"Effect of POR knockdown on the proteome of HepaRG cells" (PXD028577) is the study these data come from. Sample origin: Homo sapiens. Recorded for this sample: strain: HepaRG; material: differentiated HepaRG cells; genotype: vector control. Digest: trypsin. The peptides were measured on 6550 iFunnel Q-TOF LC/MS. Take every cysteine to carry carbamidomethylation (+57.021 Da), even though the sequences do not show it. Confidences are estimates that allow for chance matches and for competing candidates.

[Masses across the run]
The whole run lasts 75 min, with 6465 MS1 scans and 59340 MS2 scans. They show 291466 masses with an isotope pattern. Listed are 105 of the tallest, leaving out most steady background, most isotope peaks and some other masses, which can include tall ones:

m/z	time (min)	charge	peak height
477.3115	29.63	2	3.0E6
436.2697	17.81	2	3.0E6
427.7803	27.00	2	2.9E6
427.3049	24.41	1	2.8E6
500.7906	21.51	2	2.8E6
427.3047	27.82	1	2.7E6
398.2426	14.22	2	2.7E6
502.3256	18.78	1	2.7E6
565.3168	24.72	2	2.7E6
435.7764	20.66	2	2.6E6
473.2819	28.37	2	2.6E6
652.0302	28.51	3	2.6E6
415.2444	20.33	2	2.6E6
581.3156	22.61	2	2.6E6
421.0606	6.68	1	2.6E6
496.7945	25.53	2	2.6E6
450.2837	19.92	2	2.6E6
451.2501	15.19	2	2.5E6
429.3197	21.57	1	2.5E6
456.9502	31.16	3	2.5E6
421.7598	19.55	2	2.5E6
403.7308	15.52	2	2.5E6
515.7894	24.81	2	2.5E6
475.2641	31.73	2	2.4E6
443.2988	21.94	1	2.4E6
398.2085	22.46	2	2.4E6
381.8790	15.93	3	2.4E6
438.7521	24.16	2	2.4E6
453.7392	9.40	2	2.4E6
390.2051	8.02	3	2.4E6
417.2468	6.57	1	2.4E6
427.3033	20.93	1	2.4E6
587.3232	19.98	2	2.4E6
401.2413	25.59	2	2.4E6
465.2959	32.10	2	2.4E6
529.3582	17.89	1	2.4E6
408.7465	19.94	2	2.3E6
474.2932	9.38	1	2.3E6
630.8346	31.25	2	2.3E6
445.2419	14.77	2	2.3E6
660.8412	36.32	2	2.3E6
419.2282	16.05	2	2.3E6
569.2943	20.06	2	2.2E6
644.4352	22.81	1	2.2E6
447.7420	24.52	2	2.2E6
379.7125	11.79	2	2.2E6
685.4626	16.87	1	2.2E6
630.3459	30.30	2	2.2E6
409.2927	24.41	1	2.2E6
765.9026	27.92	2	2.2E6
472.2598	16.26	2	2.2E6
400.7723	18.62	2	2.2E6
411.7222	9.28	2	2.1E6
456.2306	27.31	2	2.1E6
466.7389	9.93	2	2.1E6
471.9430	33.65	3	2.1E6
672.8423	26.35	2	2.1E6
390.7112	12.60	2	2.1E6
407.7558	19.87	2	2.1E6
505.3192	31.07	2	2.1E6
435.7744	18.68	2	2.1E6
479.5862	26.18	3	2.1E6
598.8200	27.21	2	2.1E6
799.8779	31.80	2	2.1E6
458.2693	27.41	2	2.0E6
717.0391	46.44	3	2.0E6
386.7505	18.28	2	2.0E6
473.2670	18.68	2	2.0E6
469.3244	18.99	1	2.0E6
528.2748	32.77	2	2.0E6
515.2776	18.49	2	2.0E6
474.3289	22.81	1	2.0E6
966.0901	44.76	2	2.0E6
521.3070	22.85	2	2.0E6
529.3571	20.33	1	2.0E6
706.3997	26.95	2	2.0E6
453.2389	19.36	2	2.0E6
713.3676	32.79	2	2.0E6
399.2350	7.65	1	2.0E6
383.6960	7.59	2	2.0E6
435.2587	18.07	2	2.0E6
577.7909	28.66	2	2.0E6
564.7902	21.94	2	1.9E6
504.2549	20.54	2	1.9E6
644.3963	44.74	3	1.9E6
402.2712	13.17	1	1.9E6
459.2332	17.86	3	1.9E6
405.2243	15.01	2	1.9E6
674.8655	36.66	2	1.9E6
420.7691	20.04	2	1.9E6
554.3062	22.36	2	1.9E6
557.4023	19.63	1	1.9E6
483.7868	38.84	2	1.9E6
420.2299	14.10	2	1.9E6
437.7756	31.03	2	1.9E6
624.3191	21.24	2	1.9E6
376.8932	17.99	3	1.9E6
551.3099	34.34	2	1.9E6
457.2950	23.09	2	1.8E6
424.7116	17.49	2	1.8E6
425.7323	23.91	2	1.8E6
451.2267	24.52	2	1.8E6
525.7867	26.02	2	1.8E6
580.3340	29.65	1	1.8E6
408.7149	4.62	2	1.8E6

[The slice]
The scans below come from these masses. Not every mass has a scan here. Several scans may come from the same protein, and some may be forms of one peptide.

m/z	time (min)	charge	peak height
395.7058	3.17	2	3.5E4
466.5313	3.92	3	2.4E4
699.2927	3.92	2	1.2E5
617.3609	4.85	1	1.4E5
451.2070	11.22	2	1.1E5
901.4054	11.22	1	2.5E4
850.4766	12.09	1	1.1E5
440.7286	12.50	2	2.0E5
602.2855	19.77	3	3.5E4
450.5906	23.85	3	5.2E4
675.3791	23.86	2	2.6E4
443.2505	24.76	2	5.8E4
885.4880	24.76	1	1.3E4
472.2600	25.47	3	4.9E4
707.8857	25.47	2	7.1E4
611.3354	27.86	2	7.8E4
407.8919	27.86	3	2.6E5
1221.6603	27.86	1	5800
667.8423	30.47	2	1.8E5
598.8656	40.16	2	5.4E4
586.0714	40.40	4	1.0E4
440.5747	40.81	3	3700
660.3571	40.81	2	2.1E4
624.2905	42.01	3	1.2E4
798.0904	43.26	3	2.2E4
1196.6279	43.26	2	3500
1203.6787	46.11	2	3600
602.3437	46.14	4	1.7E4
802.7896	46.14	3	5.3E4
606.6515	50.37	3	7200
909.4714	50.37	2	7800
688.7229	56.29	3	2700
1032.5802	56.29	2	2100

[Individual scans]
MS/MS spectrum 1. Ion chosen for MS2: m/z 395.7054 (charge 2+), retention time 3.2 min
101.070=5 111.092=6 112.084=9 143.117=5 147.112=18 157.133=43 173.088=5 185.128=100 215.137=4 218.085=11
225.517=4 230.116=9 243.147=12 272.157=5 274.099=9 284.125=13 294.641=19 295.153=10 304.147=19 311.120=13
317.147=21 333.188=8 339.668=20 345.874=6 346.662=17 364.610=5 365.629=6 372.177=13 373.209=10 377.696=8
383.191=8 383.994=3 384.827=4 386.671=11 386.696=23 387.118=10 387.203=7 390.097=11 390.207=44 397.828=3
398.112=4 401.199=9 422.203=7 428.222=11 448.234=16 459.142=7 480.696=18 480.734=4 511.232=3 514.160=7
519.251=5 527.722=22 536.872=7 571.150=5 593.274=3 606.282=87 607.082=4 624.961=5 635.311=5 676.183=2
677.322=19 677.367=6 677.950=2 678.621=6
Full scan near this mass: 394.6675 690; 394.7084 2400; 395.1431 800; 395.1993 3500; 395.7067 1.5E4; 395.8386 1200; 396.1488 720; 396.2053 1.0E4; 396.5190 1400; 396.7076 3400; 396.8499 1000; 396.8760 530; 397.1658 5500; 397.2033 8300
Candidate: LASEGSAR (very high, 99%)
Protein: Cytochrome P450 4F11 (CYP4F11, Q9HBI6) (or a close relative)
Peak assignments:
- b2, 185.13
- y6, 606.28
- y4, 390.21
- a2, 157.13
- p-H2O++, 386.70
- y7, 677.32
- y6-H2O++, 294.64
- a4, 373.21
- b4, 401.20
- b4-H2O, 383.19
- y3, 333.19
- b3, 272.16
- y5, 519.25

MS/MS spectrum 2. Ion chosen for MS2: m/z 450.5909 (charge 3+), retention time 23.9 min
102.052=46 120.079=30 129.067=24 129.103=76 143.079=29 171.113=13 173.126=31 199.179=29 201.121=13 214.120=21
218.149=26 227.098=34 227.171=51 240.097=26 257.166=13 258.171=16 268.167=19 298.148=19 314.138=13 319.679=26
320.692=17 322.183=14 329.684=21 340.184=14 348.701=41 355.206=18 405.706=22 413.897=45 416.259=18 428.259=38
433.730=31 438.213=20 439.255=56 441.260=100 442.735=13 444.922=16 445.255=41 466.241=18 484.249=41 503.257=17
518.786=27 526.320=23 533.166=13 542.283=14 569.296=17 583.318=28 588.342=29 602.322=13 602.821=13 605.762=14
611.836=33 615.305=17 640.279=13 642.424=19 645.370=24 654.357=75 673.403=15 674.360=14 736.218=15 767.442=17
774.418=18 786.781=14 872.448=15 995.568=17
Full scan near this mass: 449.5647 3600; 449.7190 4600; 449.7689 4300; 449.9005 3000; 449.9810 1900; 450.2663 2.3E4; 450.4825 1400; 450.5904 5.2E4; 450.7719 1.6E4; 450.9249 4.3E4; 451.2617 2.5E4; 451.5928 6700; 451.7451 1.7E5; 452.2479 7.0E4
Candidate: KWLPELVEHAK (very high, 99%)
Protein: Methylmalonate-semialdehyde/malonate-semialdehyde dehydrogenase [acylating], mitochondrial (ALDH6A1, Q02252)
Peak assignments:
- y1-H2O, 129.10
- b5, 654.36
- int. PELV, 439.26
- y4, 484.25
- y6++, 348.70
- b3, 428.26
- y5, 583.32
- y2, 218.15
- b2-NH3, 298.15
- y4-H2O, 466.24
- y3, 355.21
- b8, 995.57
- b6, 767.44
- p-NH3+++, 444.92
- y6-NH3++, 340.18
- y10-NH3++, 602.82
- b10++, 602.32
- y2-NH3, 201.12

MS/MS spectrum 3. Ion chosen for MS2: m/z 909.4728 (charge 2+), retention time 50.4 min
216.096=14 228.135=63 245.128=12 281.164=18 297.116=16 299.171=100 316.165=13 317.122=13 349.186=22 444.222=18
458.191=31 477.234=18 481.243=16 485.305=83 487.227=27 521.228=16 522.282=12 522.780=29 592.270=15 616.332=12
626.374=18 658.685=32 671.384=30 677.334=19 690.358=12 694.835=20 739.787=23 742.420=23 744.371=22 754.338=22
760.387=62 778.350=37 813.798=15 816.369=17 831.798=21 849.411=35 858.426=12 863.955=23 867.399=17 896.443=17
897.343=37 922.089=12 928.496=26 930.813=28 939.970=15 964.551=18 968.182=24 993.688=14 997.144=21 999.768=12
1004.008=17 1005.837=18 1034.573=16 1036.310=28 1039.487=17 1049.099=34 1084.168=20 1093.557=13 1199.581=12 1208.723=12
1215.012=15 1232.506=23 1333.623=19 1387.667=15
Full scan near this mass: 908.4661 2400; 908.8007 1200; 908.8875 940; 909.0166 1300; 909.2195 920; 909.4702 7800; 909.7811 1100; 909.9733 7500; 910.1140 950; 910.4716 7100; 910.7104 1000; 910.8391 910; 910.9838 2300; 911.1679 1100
Candidate: NLAPFFEAWAWPIQK (very high, 99%)
Protein: TRPM8 channel-associated factor 1 (TCAF1, Q9Y4C2)
Peak assignments:
- b3, 299.17
- y4, 485.31
- b2, 228.14
- y12++, 760.39
- int. PFFEAW, 778.35
- y5, 671.38
- y7, 928.50
- y6, 742.42
- b11, 1333.62
- b3-H2O, 281.16
- int. PFFEA, 592.27
- int. APF, 316.17
- b6, 690.36

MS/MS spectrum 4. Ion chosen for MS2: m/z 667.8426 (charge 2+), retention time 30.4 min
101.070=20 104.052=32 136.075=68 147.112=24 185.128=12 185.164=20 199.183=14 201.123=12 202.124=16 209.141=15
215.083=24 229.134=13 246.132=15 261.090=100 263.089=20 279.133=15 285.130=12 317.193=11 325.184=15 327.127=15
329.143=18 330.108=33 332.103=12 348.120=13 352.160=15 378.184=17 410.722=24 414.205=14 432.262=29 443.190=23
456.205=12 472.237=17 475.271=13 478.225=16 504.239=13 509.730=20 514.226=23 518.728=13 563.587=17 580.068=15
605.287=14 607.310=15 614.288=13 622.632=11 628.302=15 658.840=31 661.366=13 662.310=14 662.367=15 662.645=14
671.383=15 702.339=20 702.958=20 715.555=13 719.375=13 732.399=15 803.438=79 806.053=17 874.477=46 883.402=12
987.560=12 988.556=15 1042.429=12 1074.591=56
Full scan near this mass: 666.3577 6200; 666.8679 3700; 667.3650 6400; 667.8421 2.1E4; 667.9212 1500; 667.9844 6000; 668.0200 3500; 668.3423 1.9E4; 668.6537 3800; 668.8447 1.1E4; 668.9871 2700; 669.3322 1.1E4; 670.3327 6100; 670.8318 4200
Candidate: MESIAAATQWVK (very high, 99%)
Protein: 17-beta-hydroxysteroid dehydrogenase type 6 (HSD17B6, O14756)
Peak assignments:
- b2, 261.09
- y7, 803.44
- y10, 1074.59
- y8, 874.48
- b3-H2O, 330.11
- imm. M, 104.05
- p-H2O++, 658.84
- y3, 432.26
- y1, 147.11
- b4-H2O, 443.19
- b5-H2O, 514.23
- imm. Q, 101.07
- y6, 732.40
- y5, 661.37
- b3, 348.12
- y9, 987.56

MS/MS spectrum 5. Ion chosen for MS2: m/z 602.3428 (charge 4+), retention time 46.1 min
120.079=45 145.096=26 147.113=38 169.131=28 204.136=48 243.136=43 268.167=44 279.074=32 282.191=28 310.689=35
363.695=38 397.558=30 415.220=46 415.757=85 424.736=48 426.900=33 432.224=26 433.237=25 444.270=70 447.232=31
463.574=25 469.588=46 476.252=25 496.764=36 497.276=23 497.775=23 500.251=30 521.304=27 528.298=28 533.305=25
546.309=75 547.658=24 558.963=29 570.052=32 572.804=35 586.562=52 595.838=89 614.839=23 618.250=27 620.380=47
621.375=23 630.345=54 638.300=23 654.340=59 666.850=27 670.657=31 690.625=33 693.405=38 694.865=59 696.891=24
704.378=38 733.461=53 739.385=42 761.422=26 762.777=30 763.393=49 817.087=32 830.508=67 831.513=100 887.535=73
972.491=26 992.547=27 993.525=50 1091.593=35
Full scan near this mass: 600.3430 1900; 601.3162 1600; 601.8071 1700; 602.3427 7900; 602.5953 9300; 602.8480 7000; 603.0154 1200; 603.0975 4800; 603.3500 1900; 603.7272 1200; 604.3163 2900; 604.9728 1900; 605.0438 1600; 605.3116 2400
Candidate: VPFIHVGNQVVSELGPIVQFVK (high, 90%)
Protein: Metaxin-2 (MTX2, O75431)
Peak assignments:
- b11++, 595.84
- y7++, 415.76
- b10++, 546.31
- y8, 887.54
- y8++, 444.27
- y7, 830.51
- b13-H2O++, 694.87
- b12-H2O++, 630.35
- y6, 733.46
- y5, 620.38
- int. VVSE, 415.22
- imm. F, 120.08
- int. LGP, 268.17
- y1, 147.11
- b6, 693.41
- b9++, 496.76
- b10, 1091.59
- y5++, 310.69
- a2, 169.13
- y4, 521.30
- b9, 992.55

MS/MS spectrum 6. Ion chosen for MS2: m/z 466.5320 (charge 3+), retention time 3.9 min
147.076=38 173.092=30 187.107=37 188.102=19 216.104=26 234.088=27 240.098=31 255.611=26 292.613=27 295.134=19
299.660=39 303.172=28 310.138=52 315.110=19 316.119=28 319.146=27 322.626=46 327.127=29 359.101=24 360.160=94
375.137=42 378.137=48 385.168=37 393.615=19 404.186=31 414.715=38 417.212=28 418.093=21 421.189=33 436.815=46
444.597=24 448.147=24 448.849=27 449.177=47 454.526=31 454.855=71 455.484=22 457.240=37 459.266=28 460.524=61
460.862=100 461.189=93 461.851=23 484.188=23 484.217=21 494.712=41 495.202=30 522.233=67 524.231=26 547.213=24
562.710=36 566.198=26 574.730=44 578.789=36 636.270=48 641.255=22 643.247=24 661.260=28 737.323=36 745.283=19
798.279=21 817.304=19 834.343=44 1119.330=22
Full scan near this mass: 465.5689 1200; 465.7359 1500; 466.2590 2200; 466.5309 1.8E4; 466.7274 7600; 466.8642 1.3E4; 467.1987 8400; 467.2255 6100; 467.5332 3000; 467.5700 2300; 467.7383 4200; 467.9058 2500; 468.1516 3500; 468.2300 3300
Candidate: VDCTANTNTCNK (very high, 99%)
Protein: Protein disulfide-isomerase A3 (PDIA3, P30101)
Peak assignments:
- p-NH3+++, 460.86
- y6-H2O++, 360.16
- y4, 522.23
- p-H2O+++, 460.52
- y5, 636.27
- y7-NH3, 834.34
- b3, 375.14
- a2, 187.11
- y6, 737.32
- y3, 421.19
- b6, 661.26
- b6-H2O, 643.25
- int. DCTA, 448.15
- b5, 547.21
- y11-NH3++, 641.26
- b7-NH3, 745.28

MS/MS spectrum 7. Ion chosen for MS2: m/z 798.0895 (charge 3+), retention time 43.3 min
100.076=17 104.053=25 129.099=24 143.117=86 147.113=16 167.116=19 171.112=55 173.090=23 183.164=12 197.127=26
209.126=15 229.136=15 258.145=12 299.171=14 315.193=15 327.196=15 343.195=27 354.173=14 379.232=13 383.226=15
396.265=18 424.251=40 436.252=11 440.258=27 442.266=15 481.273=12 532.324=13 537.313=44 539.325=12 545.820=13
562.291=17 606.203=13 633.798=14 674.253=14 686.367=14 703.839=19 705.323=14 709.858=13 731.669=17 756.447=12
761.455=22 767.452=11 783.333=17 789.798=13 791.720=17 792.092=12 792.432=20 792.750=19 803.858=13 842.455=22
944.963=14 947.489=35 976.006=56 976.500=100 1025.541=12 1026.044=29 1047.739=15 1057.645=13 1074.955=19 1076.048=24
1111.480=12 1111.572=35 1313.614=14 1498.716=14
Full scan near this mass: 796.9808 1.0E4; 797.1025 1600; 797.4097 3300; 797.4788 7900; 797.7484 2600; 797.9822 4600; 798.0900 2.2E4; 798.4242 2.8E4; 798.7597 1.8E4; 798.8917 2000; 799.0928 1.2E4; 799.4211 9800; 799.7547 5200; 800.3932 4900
Candidate: AVATVGPISVAIDAGHESFLFYK (high, 90%)
Protein: Procathepsin L (CTSL, P07711)
Peak assignments:
- y18++ 13C, 976.50
- a2, 143.12
- y18++, 976.01
- b2, 171.11
- b5-H2O, 424.25
- y17++, 947.49
- y21++, 1111.57
- b4, 343.20
- y20++, 1076.05
- p-H2O+++ 13C, 792.43
- y1, 147.11
- b5, 442.27
- y11, 1313.61
- b6-H2O, 481.27
- p-H2O+++, 792.09
- int. TVG, 258.15
- y19++, 1025.54

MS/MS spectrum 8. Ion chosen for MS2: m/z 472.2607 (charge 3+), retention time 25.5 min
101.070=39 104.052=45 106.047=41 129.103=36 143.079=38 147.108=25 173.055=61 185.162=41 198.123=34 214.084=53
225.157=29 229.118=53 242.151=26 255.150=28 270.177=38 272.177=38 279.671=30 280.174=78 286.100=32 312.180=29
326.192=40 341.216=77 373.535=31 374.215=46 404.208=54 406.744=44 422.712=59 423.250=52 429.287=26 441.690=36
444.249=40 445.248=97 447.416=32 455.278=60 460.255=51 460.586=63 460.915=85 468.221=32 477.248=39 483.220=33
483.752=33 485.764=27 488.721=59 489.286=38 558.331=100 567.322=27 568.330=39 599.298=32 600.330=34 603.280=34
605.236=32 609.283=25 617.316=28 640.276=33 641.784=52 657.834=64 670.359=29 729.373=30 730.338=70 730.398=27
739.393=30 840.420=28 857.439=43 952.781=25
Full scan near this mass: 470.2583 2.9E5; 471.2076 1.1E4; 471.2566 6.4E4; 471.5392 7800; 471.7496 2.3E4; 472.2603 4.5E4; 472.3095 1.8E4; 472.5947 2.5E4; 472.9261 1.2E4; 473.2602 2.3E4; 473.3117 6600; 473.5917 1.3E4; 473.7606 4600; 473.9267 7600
Candidate: QLQALSSELAQAR (high, 90%)
Protein: Radixin (RDX, P35241)
Peak assignments:
- y5, 558.33
- y4, 445.25
- y8-NH3++, 422.71
- y3, 374.22
- b8, 857.44
- a1, 101.07
- y5++, 279.67
- y6-NH3, 670.36
- b8-NH3, 840.42
- b2, 242.15

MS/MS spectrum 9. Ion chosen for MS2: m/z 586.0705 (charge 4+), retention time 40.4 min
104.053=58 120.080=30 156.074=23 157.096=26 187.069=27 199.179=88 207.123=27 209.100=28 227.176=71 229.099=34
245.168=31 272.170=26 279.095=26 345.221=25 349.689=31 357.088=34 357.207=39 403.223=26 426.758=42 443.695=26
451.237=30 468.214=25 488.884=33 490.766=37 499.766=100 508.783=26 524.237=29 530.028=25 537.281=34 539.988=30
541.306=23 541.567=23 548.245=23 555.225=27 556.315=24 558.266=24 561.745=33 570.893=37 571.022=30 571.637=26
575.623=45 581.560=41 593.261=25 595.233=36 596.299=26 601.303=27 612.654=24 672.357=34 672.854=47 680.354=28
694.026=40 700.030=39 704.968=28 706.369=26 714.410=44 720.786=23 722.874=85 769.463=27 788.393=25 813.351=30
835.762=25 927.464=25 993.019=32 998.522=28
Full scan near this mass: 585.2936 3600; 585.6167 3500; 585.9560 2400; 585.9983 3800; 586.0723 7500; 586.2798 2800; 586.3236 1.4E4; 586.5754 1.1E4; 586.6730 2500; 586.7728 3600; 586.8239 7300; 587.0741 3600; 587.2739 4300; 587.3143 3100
Candidate: LLMLQNALTTMLPHHAGLNPR (high, 90%)
Protein: Cleavage and polyadenylation specificity factor subunit 1 (CPSF1, Q10570)
Peak assignments:
- y9++, 499.77
- a2, 199.18
- y13++, 722.87
- b2, 227.18
- imm. M, 104.05
- y12++ 13C, 672.85
- p-H2O++++, 581.56
- y12++, 672.36
- y8++, 451.24
- y9, 998.52
- y2, 272.17
- y17-NH3++, 927.46
- y5, 556.32

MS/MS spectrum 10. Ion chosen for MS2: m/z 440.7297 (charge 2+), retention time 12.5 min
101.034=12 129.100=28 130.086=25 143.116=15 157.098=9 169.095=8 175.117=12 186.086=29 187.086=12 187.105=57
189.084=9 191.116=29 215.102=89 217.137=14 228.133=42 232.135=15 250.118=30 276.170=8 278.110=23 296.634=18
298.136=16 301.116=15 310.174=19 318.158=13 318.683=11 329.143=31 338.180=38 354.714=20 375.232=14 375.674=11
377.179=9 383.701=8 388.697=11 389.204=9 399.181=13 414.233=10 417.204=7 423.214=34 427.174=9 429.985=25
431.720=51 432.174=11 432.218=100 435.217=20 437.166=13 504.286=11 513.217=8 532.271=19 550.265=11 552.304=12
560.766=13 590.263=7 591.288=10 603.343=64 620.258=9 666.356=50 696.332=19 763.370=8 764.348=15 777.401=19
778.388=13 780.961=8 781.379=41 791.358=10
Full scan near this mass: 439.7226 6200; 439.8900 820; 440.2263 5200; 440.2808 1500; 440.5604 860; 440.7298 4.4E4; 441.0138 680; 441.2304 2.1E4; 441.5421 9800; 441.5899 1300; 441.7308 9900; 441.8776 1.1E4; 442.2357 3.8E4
Candidate: NYVEVTR (moderate, 75%); VDNLTYR (very low, 5%); another sequence or form (very low, 20%)
More than one peptide fits the precursor and some of the fragments.
Peak assignments, assuming the first:
- p-NH3++, 432.22
- y5, 603.34
- p-H2O++, 431.72
- a2, 250.12
- b2, 278.11
- y3, 375.23
- y1, 175.12
- y4, 504.29
- b3, 377.18
- y2, 276.17
- y6++, 383.70

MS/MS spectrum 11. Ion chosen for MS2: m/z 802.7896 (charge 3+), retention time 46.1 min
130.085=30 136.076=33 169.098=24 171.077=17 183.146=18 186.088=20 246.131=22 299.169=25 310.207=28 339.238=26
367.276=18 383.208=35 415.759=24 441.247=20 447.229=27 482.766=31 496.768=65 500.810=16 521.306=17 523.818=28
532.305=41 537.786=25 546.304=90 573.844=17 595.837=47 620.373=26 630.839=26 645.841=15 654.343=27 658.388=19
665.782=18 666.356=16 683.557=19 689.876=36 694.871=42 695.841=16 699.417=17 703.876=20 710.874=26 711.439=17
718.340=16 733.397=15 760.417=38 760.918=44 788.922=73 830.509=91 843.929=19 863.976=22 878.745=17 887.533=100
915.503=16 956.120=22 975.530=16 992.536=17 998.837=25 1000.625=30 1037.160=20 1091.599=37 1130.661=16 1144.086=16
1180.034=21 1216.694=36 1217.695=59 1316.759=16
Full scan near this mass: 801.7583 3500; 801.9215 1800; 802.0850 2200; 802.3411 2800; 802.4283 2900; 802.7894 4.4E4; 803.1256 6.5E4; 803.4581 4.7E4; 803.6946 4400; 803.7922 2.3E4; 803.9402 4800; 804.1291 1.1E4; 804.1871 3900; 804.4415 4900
Same neutral mass as scan 5, at another charge and at about the same time. The peaks in common include that scan's b10, b10++, b11++, y4, y5, y7, y7++ and y8.
Candidate: VPFIHVGNQVVSELGPIVQFVK (high, 90%)
Protein: Metaxin-2 (MTX2, O75431)
Peak assignments:
- y8, 887.53
- y7, 830.51
- b10++, 546.30
- b15++, 788.92
- b9++, 496.77
- b11++, 595.84
- b14++ 13C, 760.92
- b13-H2O++, 694.87
- b14++, 760.42
- b10, 1091.60
- y11, 1216.69
- y1-NH3, 130.09
- y9, 1000.63
- y5, 620.37
- b12-NH3++, 630.84
- b10-NH3++, 537.79
- y7++, 415.76
- int. NQVV, 441.25
- b13++, 703.88
- y12++, 658.39
- y13-NH3++, 699.42
- y4, 521.31
- b9, 992.54
- y18++, 975.53
- y9++, 500.81

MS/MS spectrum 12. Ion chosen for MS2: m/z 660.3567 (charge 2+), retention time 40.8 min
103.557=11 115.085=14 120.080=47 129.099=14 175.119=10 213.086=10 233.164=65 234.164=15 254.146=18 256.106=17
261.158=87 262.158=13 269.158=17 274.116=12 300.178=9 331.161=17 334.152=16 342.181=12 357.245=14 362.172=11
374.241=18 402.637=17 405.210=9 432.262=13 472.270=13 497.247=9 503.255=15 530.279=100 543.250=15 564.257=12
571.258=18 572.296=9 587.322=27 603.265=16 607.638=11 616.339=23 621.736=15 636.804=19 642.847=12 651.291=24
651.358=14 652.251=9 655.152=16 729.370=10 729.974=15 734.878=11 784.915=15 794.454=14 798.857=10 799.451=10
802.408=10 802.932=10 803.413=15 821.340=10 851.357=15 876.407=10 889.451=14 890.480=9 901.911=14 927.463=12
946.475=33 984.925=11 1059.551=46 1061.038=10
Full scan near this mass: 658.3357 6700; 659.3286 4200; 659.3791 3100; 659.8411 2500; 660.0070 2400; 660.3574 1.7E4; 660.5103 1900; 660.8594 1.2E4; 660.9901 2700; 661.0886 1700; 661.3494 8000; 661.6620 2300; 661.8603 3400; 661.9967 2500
Candidate: FLLGSWLEQAR (very high, 99%)
Protein: Alpha-N-acetylglucosaminidase (NAGLU, P54802)
Peak assignments:
- y9++, 530.28
- b2, 261.16
- a2, 233.16
- imm. F, 120.08
- y9, 1059.55
- y8, 946.48
- y5, 616.34
- b3, 374.24
- int. SW-H2O, 256.11
- y4, 503.26
- a2 13C, 234.16
- y7, 889.45
- int. SW, 274.12
- y1, 175.12
- y6, 802.41
- b7-H2O, 799.45

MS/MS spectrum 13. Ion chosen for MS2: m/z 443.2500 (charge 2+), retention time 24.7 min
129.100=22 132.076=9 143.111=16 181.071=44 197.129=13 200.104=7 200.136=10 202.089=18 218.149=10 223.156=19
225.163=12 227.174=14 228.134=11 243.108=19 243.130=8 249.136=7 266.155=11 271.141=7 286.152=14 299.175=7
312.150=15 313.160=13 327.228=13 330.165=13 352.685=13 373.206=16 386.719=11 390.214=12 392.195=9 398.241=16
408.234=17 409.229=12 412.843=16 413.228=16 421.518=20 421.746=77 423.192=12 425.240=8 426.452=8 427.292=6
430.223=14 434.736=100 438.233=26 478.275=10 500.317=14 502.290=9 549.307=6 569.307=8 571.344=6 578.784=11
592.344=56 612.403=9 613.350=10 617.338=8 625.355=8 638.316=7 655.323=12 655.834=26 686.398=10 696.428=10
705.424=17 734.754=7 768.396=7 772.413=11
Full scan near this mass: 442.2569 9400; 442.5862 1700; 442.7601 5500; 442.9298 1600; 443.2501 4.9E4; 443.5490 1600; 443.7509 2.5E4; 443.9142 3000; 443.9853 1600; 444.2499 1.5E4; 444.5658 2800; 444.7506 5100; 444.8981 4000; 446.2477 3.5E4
Candidate: [+43.0058]-HILANFK (high, 85%); another sequence or form (very low, 15%)
Protein: Translationally-controlled tumor protein (TPT1, P13693) (or a close relative)
Peak assignments:
- p-NH3++, 434.74
- y5, 592.34
- b1, 181.07
- y6, 705.42
- y3-H2O, 390.21
- b4, 478.28

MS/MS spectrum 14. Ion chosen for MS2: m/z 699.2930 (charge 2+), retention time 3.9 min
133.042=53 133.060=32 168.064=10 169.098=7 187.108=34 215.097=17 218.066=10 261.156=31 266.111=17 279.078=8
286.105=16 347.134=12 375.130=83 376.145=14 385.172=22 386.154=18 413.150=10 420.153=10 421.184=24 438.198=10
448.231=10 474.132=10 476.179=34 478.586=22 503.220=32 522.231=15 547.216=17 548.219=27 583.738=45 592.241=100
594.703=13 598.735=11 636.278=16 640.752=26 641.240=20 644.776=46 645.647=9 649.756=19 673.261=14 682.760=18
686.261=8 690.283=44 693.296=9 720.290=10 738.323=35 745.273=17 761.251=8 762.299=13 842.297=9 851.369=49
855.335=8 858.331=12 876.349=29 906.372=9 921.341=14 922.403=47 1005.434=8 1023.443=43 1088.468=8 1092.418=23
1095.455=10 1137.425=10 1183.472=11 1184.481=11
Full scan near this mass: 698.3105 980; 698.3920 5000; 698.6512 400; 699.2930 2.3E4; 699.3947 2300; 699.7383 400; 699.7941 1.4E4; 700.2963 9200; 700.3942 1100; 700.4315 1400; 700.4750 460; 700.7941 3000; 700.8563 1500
Same neutral mass as scan 6, at another charge and at about the same time. Recurring here: that scan's b3, b5, y3, y4 and y5.
Candidate: VDCTANTNTCNK (very high, 99%)
Protein: Protein disulfide-isomerase A3 (PDIA3, P30101)
Peak assignments:
- y10++, 592.24
- b3, 375.13
- imm. C(cam), 133.04
- y7, 851.37
- y8, 922.40
- y10-NH3++, 583.74
- p-H2O++, 690.28
- y9, 1023.44
- b4, 476.18
- a2, 187.11
- y9-H2O++, 503.22
- y2, 261.16
- b8, 876.35
- y11-H2O++, 640.75
- y3, 421.18
- y11-NH3++, 641.24
- y11++, 649.76
- b7-NH3, 745.27
- b5, 547.22
- y5, 636.28
- y4, 522.23
- b7, 762.30
- b8-H2O, 858.33
- a3, 347.13
- y10 13C, 1184.48
- y10, 1183.47
- b10, 1137.43
- y6-NH3, 720.29
- y9-H2O, 1005.43

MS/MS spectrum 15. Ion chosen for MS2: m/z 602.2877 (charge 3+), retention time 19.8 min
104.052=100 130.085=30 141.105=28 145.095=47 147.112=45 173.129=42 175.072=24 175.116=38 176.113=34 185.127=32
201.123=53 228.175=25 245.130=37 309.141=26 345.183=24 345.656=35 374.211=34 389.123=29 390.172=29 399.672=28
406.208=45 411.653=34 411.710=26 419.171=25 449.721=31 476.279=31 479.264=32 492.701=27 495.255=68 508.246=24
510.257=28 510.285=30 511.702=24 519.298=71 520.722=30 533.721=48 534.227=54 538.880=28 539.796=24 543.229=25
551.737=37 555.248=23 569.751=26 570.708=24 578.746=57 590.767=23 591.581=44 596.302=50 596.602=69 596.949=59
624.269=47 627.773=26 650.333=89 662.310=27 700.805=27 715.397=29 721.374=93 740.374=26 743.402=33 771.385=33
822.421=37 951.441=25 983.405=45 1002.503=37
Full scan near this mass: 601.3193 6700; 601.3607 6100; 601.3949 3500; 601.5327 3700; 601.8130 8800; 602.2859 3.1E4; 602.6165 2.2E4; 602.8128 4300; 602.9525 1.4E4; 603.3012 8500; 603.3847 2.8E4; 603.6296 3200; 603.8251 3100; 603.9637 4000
Candidate: not identified

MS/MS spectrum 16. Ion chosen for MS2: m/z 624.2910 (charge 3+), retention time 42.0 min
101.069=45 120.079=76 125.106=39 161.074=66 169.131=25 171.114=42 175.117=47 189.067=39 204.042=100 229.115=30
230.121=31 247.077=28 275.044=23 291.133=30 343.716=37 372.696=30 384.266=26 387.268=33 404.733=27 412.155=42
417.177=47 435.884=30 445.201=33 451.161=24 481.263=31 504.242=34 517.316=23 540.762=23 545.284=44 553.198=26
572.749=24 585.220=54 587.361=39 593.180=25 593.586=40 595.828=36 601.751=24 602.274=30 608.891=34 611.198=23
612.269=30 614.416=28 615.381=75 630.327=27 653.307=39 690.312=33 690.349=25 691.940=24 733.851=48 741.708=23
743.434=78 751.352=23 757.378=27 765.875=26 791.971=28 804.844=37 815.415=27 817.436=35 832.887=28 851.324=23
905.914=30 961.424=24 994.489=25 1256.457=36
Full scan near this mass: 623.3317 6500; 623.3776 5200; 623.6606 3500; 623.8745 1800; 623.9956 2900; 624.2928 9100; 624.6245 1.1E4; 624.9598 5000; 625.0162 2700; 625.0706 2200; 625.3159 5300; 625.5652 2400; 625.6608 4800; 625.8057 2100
Candidate: GMLDMCGFDTGALDVIR (high, 90%)
Protein: RNA-binding protein RO60 (RO60, P10155)
Peak assignments:
- y7, 743.43
- imm. F, 120.08
- y5, 615.38
- a2, 161.07
- b4, 417.18
- y1, 175.12
- y10-NH3++, 545.28
- y12-H2O++, 653.31
- b2, 189.07
- y6++, 343.72
- b12, 1256.46
- y3, 387.27
- y15-H2O++, 832.89

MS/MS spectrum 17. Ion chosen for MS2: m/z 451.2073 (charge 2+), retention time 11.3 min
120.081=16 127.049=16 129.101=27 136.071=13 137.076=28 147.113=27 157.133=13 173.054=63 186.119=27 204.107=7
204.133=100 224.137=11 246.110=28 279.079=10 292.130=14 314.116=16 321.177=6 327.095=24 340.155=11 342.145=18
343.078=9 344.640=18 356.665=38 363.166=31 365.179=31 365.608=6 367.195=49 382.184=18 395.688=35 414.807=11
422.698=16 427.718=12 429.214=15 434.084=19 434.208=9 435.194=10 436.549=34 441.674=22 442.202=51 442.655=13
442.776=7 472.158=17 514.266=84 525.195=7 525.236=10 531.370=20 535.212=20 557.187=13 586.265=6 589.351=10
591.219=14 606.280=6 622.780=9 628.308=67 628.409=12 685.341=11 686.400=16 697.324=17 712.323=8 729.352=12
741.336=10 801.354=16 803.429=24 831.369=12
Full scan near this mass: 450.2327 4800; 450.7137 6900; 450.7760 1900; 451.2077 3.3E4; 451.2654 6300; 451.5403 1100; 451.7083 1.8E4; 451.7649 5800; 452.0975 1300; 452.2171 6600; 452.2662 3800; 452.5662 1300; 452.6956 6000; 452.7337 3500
Candidate: GDTNFYGK (very high, 99%)
Protein: Methylmalonate-semialdehyde/malonate-semialdehyde dehydrogenase [acylating], mitochondrial (ALDH6A1, Q02252)
Peak assignments:
- y2, 204.13
- y4, 514.27
- y5, 628.31
- b2, 173.05
- p-H2O++, 442.20
- y3, 367.20
- y6-NH3++, 356.67
- int. TNF, 363.17
- y6++, 365.18
- a3, 246.11
- y1, 147.11
- y1-H2O, 129.10
- b5, 535.21
- y7++, 422.70
- imm. F, 120.08
- y6, 729.35
- y6-NH3, 712.32

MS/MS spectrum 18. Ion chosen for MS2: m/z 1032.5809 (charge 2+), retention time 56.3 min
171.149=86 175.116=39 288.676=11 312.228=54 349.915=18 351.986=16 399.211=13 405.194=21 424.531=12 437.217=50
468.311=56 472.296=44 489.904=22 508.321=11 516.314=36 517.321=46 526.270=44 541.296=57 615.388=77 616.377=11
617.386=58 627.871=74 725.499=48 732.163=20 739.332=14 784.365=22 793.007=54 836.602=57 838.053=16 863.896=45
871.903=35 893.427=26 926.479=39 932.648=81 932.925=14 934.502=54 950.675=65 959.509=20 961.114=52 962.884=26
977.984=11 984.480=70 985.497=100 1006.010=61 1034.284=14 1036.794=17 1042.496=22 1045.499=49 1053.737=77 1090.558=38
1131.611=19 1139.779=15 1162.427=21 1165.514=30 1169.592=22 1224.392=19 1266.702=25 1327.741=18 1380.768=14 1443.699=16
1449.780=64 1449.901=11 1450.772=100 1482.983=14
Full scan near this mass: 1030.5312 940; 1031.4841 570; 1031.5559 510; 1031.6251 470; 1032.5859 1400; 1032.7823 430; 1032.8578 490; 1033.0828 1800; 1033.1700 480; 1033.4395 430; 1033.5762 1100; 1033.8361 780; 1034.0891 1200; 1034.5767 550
Candidate: VVIGFVPLAEIMGYSTVLR (high, 90%)
Protein: Ribosome-releasing factor 2, mitochondrial (GFM2, Q969S9)
Peak assignments:
- y13 13C, 1450.77
- a2, 171.15
- b6, 615.39
- y13, 1449.78
- b3, 312.23
- y8, 926.48
- b5, 516.31

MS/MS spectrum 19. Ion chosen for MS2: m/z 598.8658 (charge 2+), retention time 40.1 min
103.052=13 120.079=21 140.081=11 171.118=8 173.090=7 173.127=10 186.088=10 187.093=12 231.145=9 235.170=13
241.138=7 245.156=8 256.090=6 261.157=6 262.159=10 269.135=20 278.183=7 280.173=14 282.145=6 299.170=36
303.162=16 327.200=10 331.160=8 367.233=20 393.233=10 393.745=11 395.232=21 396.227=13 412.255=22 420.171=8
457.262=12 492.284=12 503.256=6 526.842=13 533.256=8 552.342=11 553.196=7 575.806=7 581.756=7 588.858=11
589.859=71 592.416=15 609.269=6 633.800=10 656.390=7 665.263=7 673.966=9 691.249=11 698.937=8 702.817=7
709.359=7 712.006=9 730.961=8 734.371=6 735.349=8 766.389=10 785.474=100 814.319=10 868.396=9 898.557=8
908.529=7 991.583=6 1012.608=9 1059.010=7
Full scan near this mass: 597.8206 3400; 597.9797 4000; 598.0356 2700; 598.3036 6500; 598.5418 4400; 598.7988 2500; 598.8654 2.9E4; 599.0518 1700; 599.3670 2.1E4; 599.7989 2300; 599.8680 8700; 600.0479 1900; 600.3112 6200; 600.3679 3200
Candidate: not identified

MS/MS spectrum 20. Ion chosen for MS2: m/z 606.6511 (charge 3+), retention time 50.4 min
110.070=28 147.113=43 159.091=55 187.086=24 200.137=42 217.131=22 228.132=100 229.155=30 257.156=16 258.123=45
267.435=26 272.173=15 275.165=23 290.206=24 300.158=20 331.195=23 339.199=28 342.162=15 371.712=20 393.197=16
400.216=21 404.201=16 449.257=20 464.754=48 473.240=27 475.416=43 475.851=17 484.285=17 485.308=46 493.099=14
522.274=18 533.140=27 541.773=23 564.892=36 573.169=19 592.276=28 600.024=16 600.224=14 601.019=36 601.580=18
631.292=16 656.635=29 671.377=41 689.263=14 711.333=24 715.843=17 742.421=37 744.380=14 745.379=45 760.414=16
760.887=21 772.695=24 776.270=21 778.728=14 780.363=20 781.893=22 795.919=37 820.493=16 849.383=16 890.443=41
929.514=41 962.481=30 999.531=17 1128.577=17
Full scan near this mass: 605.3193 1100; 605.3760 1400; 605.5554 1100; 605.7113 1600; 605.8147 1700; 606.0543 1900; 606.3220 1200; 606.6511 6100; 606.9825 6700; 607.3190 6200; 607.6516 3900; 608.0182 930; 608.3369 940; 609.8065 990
The same neutral mass as scan 3, in a different charge state and at about the same time. Shared peaks include that scan's b2, y4, y5 and y6.
Candidate: NLAPFFEAWAWPIQK (very high, 99%)
Protein: TRPM8 channel-associated factor 1 (TCAF1, Q9Y4C2)
Peak assignments:
- b2, 228.13
- imm. W, 159.09
- y7++, 464.75
- y4, 485.31
- y1, 147.11
- a2, 200.14
- b8, 890.44
- y5, 671.38
- y6, 742.42
- y13++, 795.92
- int. PIQ, 339.20
- int. PFFEA, 592.28
- y2, 275.17
- y6++, 371.71
- y9, 1128.58
- y8, 999.53

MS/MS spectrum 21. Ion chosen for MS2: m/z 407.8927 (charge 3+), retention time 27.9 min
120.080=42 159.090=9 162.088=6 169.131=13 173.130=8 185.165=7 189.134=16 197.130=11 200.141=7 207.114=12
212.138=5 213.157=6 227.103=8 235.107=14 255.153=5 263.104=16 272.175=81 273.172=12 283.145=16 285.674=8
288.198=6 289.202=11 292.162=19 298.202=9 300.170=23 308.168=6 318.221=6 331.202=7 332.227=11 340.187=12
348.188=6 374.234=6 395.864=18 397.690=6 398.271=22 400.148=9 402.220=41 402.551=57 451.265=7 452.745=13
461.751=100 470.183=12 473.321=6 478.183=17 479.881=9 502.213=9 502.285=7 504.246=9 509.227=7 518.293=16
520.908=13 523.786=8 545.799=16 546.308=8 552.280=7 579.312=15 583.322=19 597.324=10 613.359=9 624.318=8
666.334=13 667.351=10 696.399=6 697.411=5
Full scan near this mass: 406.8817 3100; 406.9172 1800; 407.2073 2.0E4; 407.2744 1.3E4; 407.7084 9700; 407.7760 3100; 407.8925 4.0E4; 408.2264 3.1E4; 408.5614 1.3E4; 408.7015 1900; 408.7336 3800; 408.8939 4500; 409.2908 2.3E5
Candidate: WLPELVEHAK (high, 90%)
Protein: Methylmalonate-semialdehyde/malonate-semialdehyde dehydrogenase [acylating], mitochondrial (ALDH6A1, Q02252)
Peak assignments:
- y8++, 461.75
- a2, 272.18
- b2, 300.17
- y5++, 292.16
- y5, 583.32
- y9++, 518.29
- y8-H2O++, 452.75
- y6-NH3++, 340.19
- imm. W, 159.09
- y6, 696.40
- y8+++, 308.17

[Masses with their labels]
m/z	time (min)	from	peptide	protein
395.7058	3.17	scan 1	LASEGSAR	CYP4F11 (or a close relative)
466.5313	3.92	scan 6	VDCTANTNTCNK	PDIA3
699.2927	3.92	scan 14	VDCTANTNTCNK	PDIA3
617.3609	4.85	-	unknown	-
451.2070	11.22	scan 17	GDTNFYGK	ALDH6A1
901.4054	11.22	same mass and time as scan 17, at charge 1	GDTNFYGK	ALDH6A1
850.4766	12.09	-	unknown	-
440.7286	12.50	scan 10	NYVEVTR (uncertain)	-
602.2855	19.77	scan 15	unknown	-
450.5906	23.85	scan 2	KWLPELVEHAK	ALDH6A1
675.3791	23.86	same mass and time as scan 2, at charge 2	KWLPELVEHAK	ALDH6A1
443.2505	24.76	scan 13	[+43.0058]-HILANFK	TPT1 (or a close relative)
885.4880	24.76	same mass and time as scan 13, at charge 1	[+43.0058]-HILANFK	TPT1 (or a close relative)
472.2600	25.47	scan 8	QLQALSSELAQAR	RDX
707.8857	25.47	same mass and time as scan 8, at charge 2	QLQALSSELAQAR	RDX
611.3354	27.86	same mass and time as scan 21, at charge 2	WLPELVEHAK	ALDH6A1
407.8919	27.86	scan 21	WLPELVEHAK	ALDH6A1
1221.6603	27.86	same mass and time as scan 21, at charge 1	WLPELVEHAK	ALDH6A1
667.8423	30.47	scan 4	MESIAAATQWVK	HSD17B6
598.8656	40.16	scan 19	unknown	-
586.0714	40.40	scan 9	LLMLQNALTTMLPHHAGLNPR	CPSF1
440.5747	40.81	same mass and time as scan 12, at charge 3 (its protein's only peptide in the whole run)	FLLGSWLEQAR	NAGLU (rests on one peptide)
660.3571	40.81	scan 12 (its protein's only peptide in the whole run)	FLLGSWLEQAR	NAGLU (rests on one peptide)
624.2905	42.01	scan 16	GMLDMCGFDTGALDVIR	RO60
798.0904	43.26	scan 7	AVATVGPISVAIDAGHESFLFYK	CTSL
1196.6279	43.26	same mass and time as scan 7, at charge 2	AVATVGPISVAIDAGHESFLFYK	CTSL
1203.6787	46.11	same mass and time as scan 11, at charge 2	VPFIHVGNQVVSELGPIVQFVK	MTX2
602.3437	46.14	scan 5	VPFIHVGNQVVSELGPIVQFVK	MTX2
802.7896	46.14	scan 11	VPFIHVGNQVVSELGPIVQFVK	MTX2
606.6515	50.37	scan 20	NLAPFFEAWAWPIQK	TCAF1
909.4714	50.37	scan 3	NLAPFFEAWAWPIQK	TCAF1
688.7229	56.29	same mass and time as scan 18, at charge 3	VVIGFVPLAEIMGYSTVLR	GFM2
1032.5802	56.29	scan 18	VVIGFVPLAEIMGYSTVLR	GFM2

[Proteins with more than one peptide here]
- Scans 2, 17 and 21: 3 peptides of Methylmalonate-semialdehyde/malonate-semialdehyde dehydrogenase [acylating], mitochondrial (ALDH6A1, Q02252). These scans cover residues 331-341 and 493-500 of its 535 residues.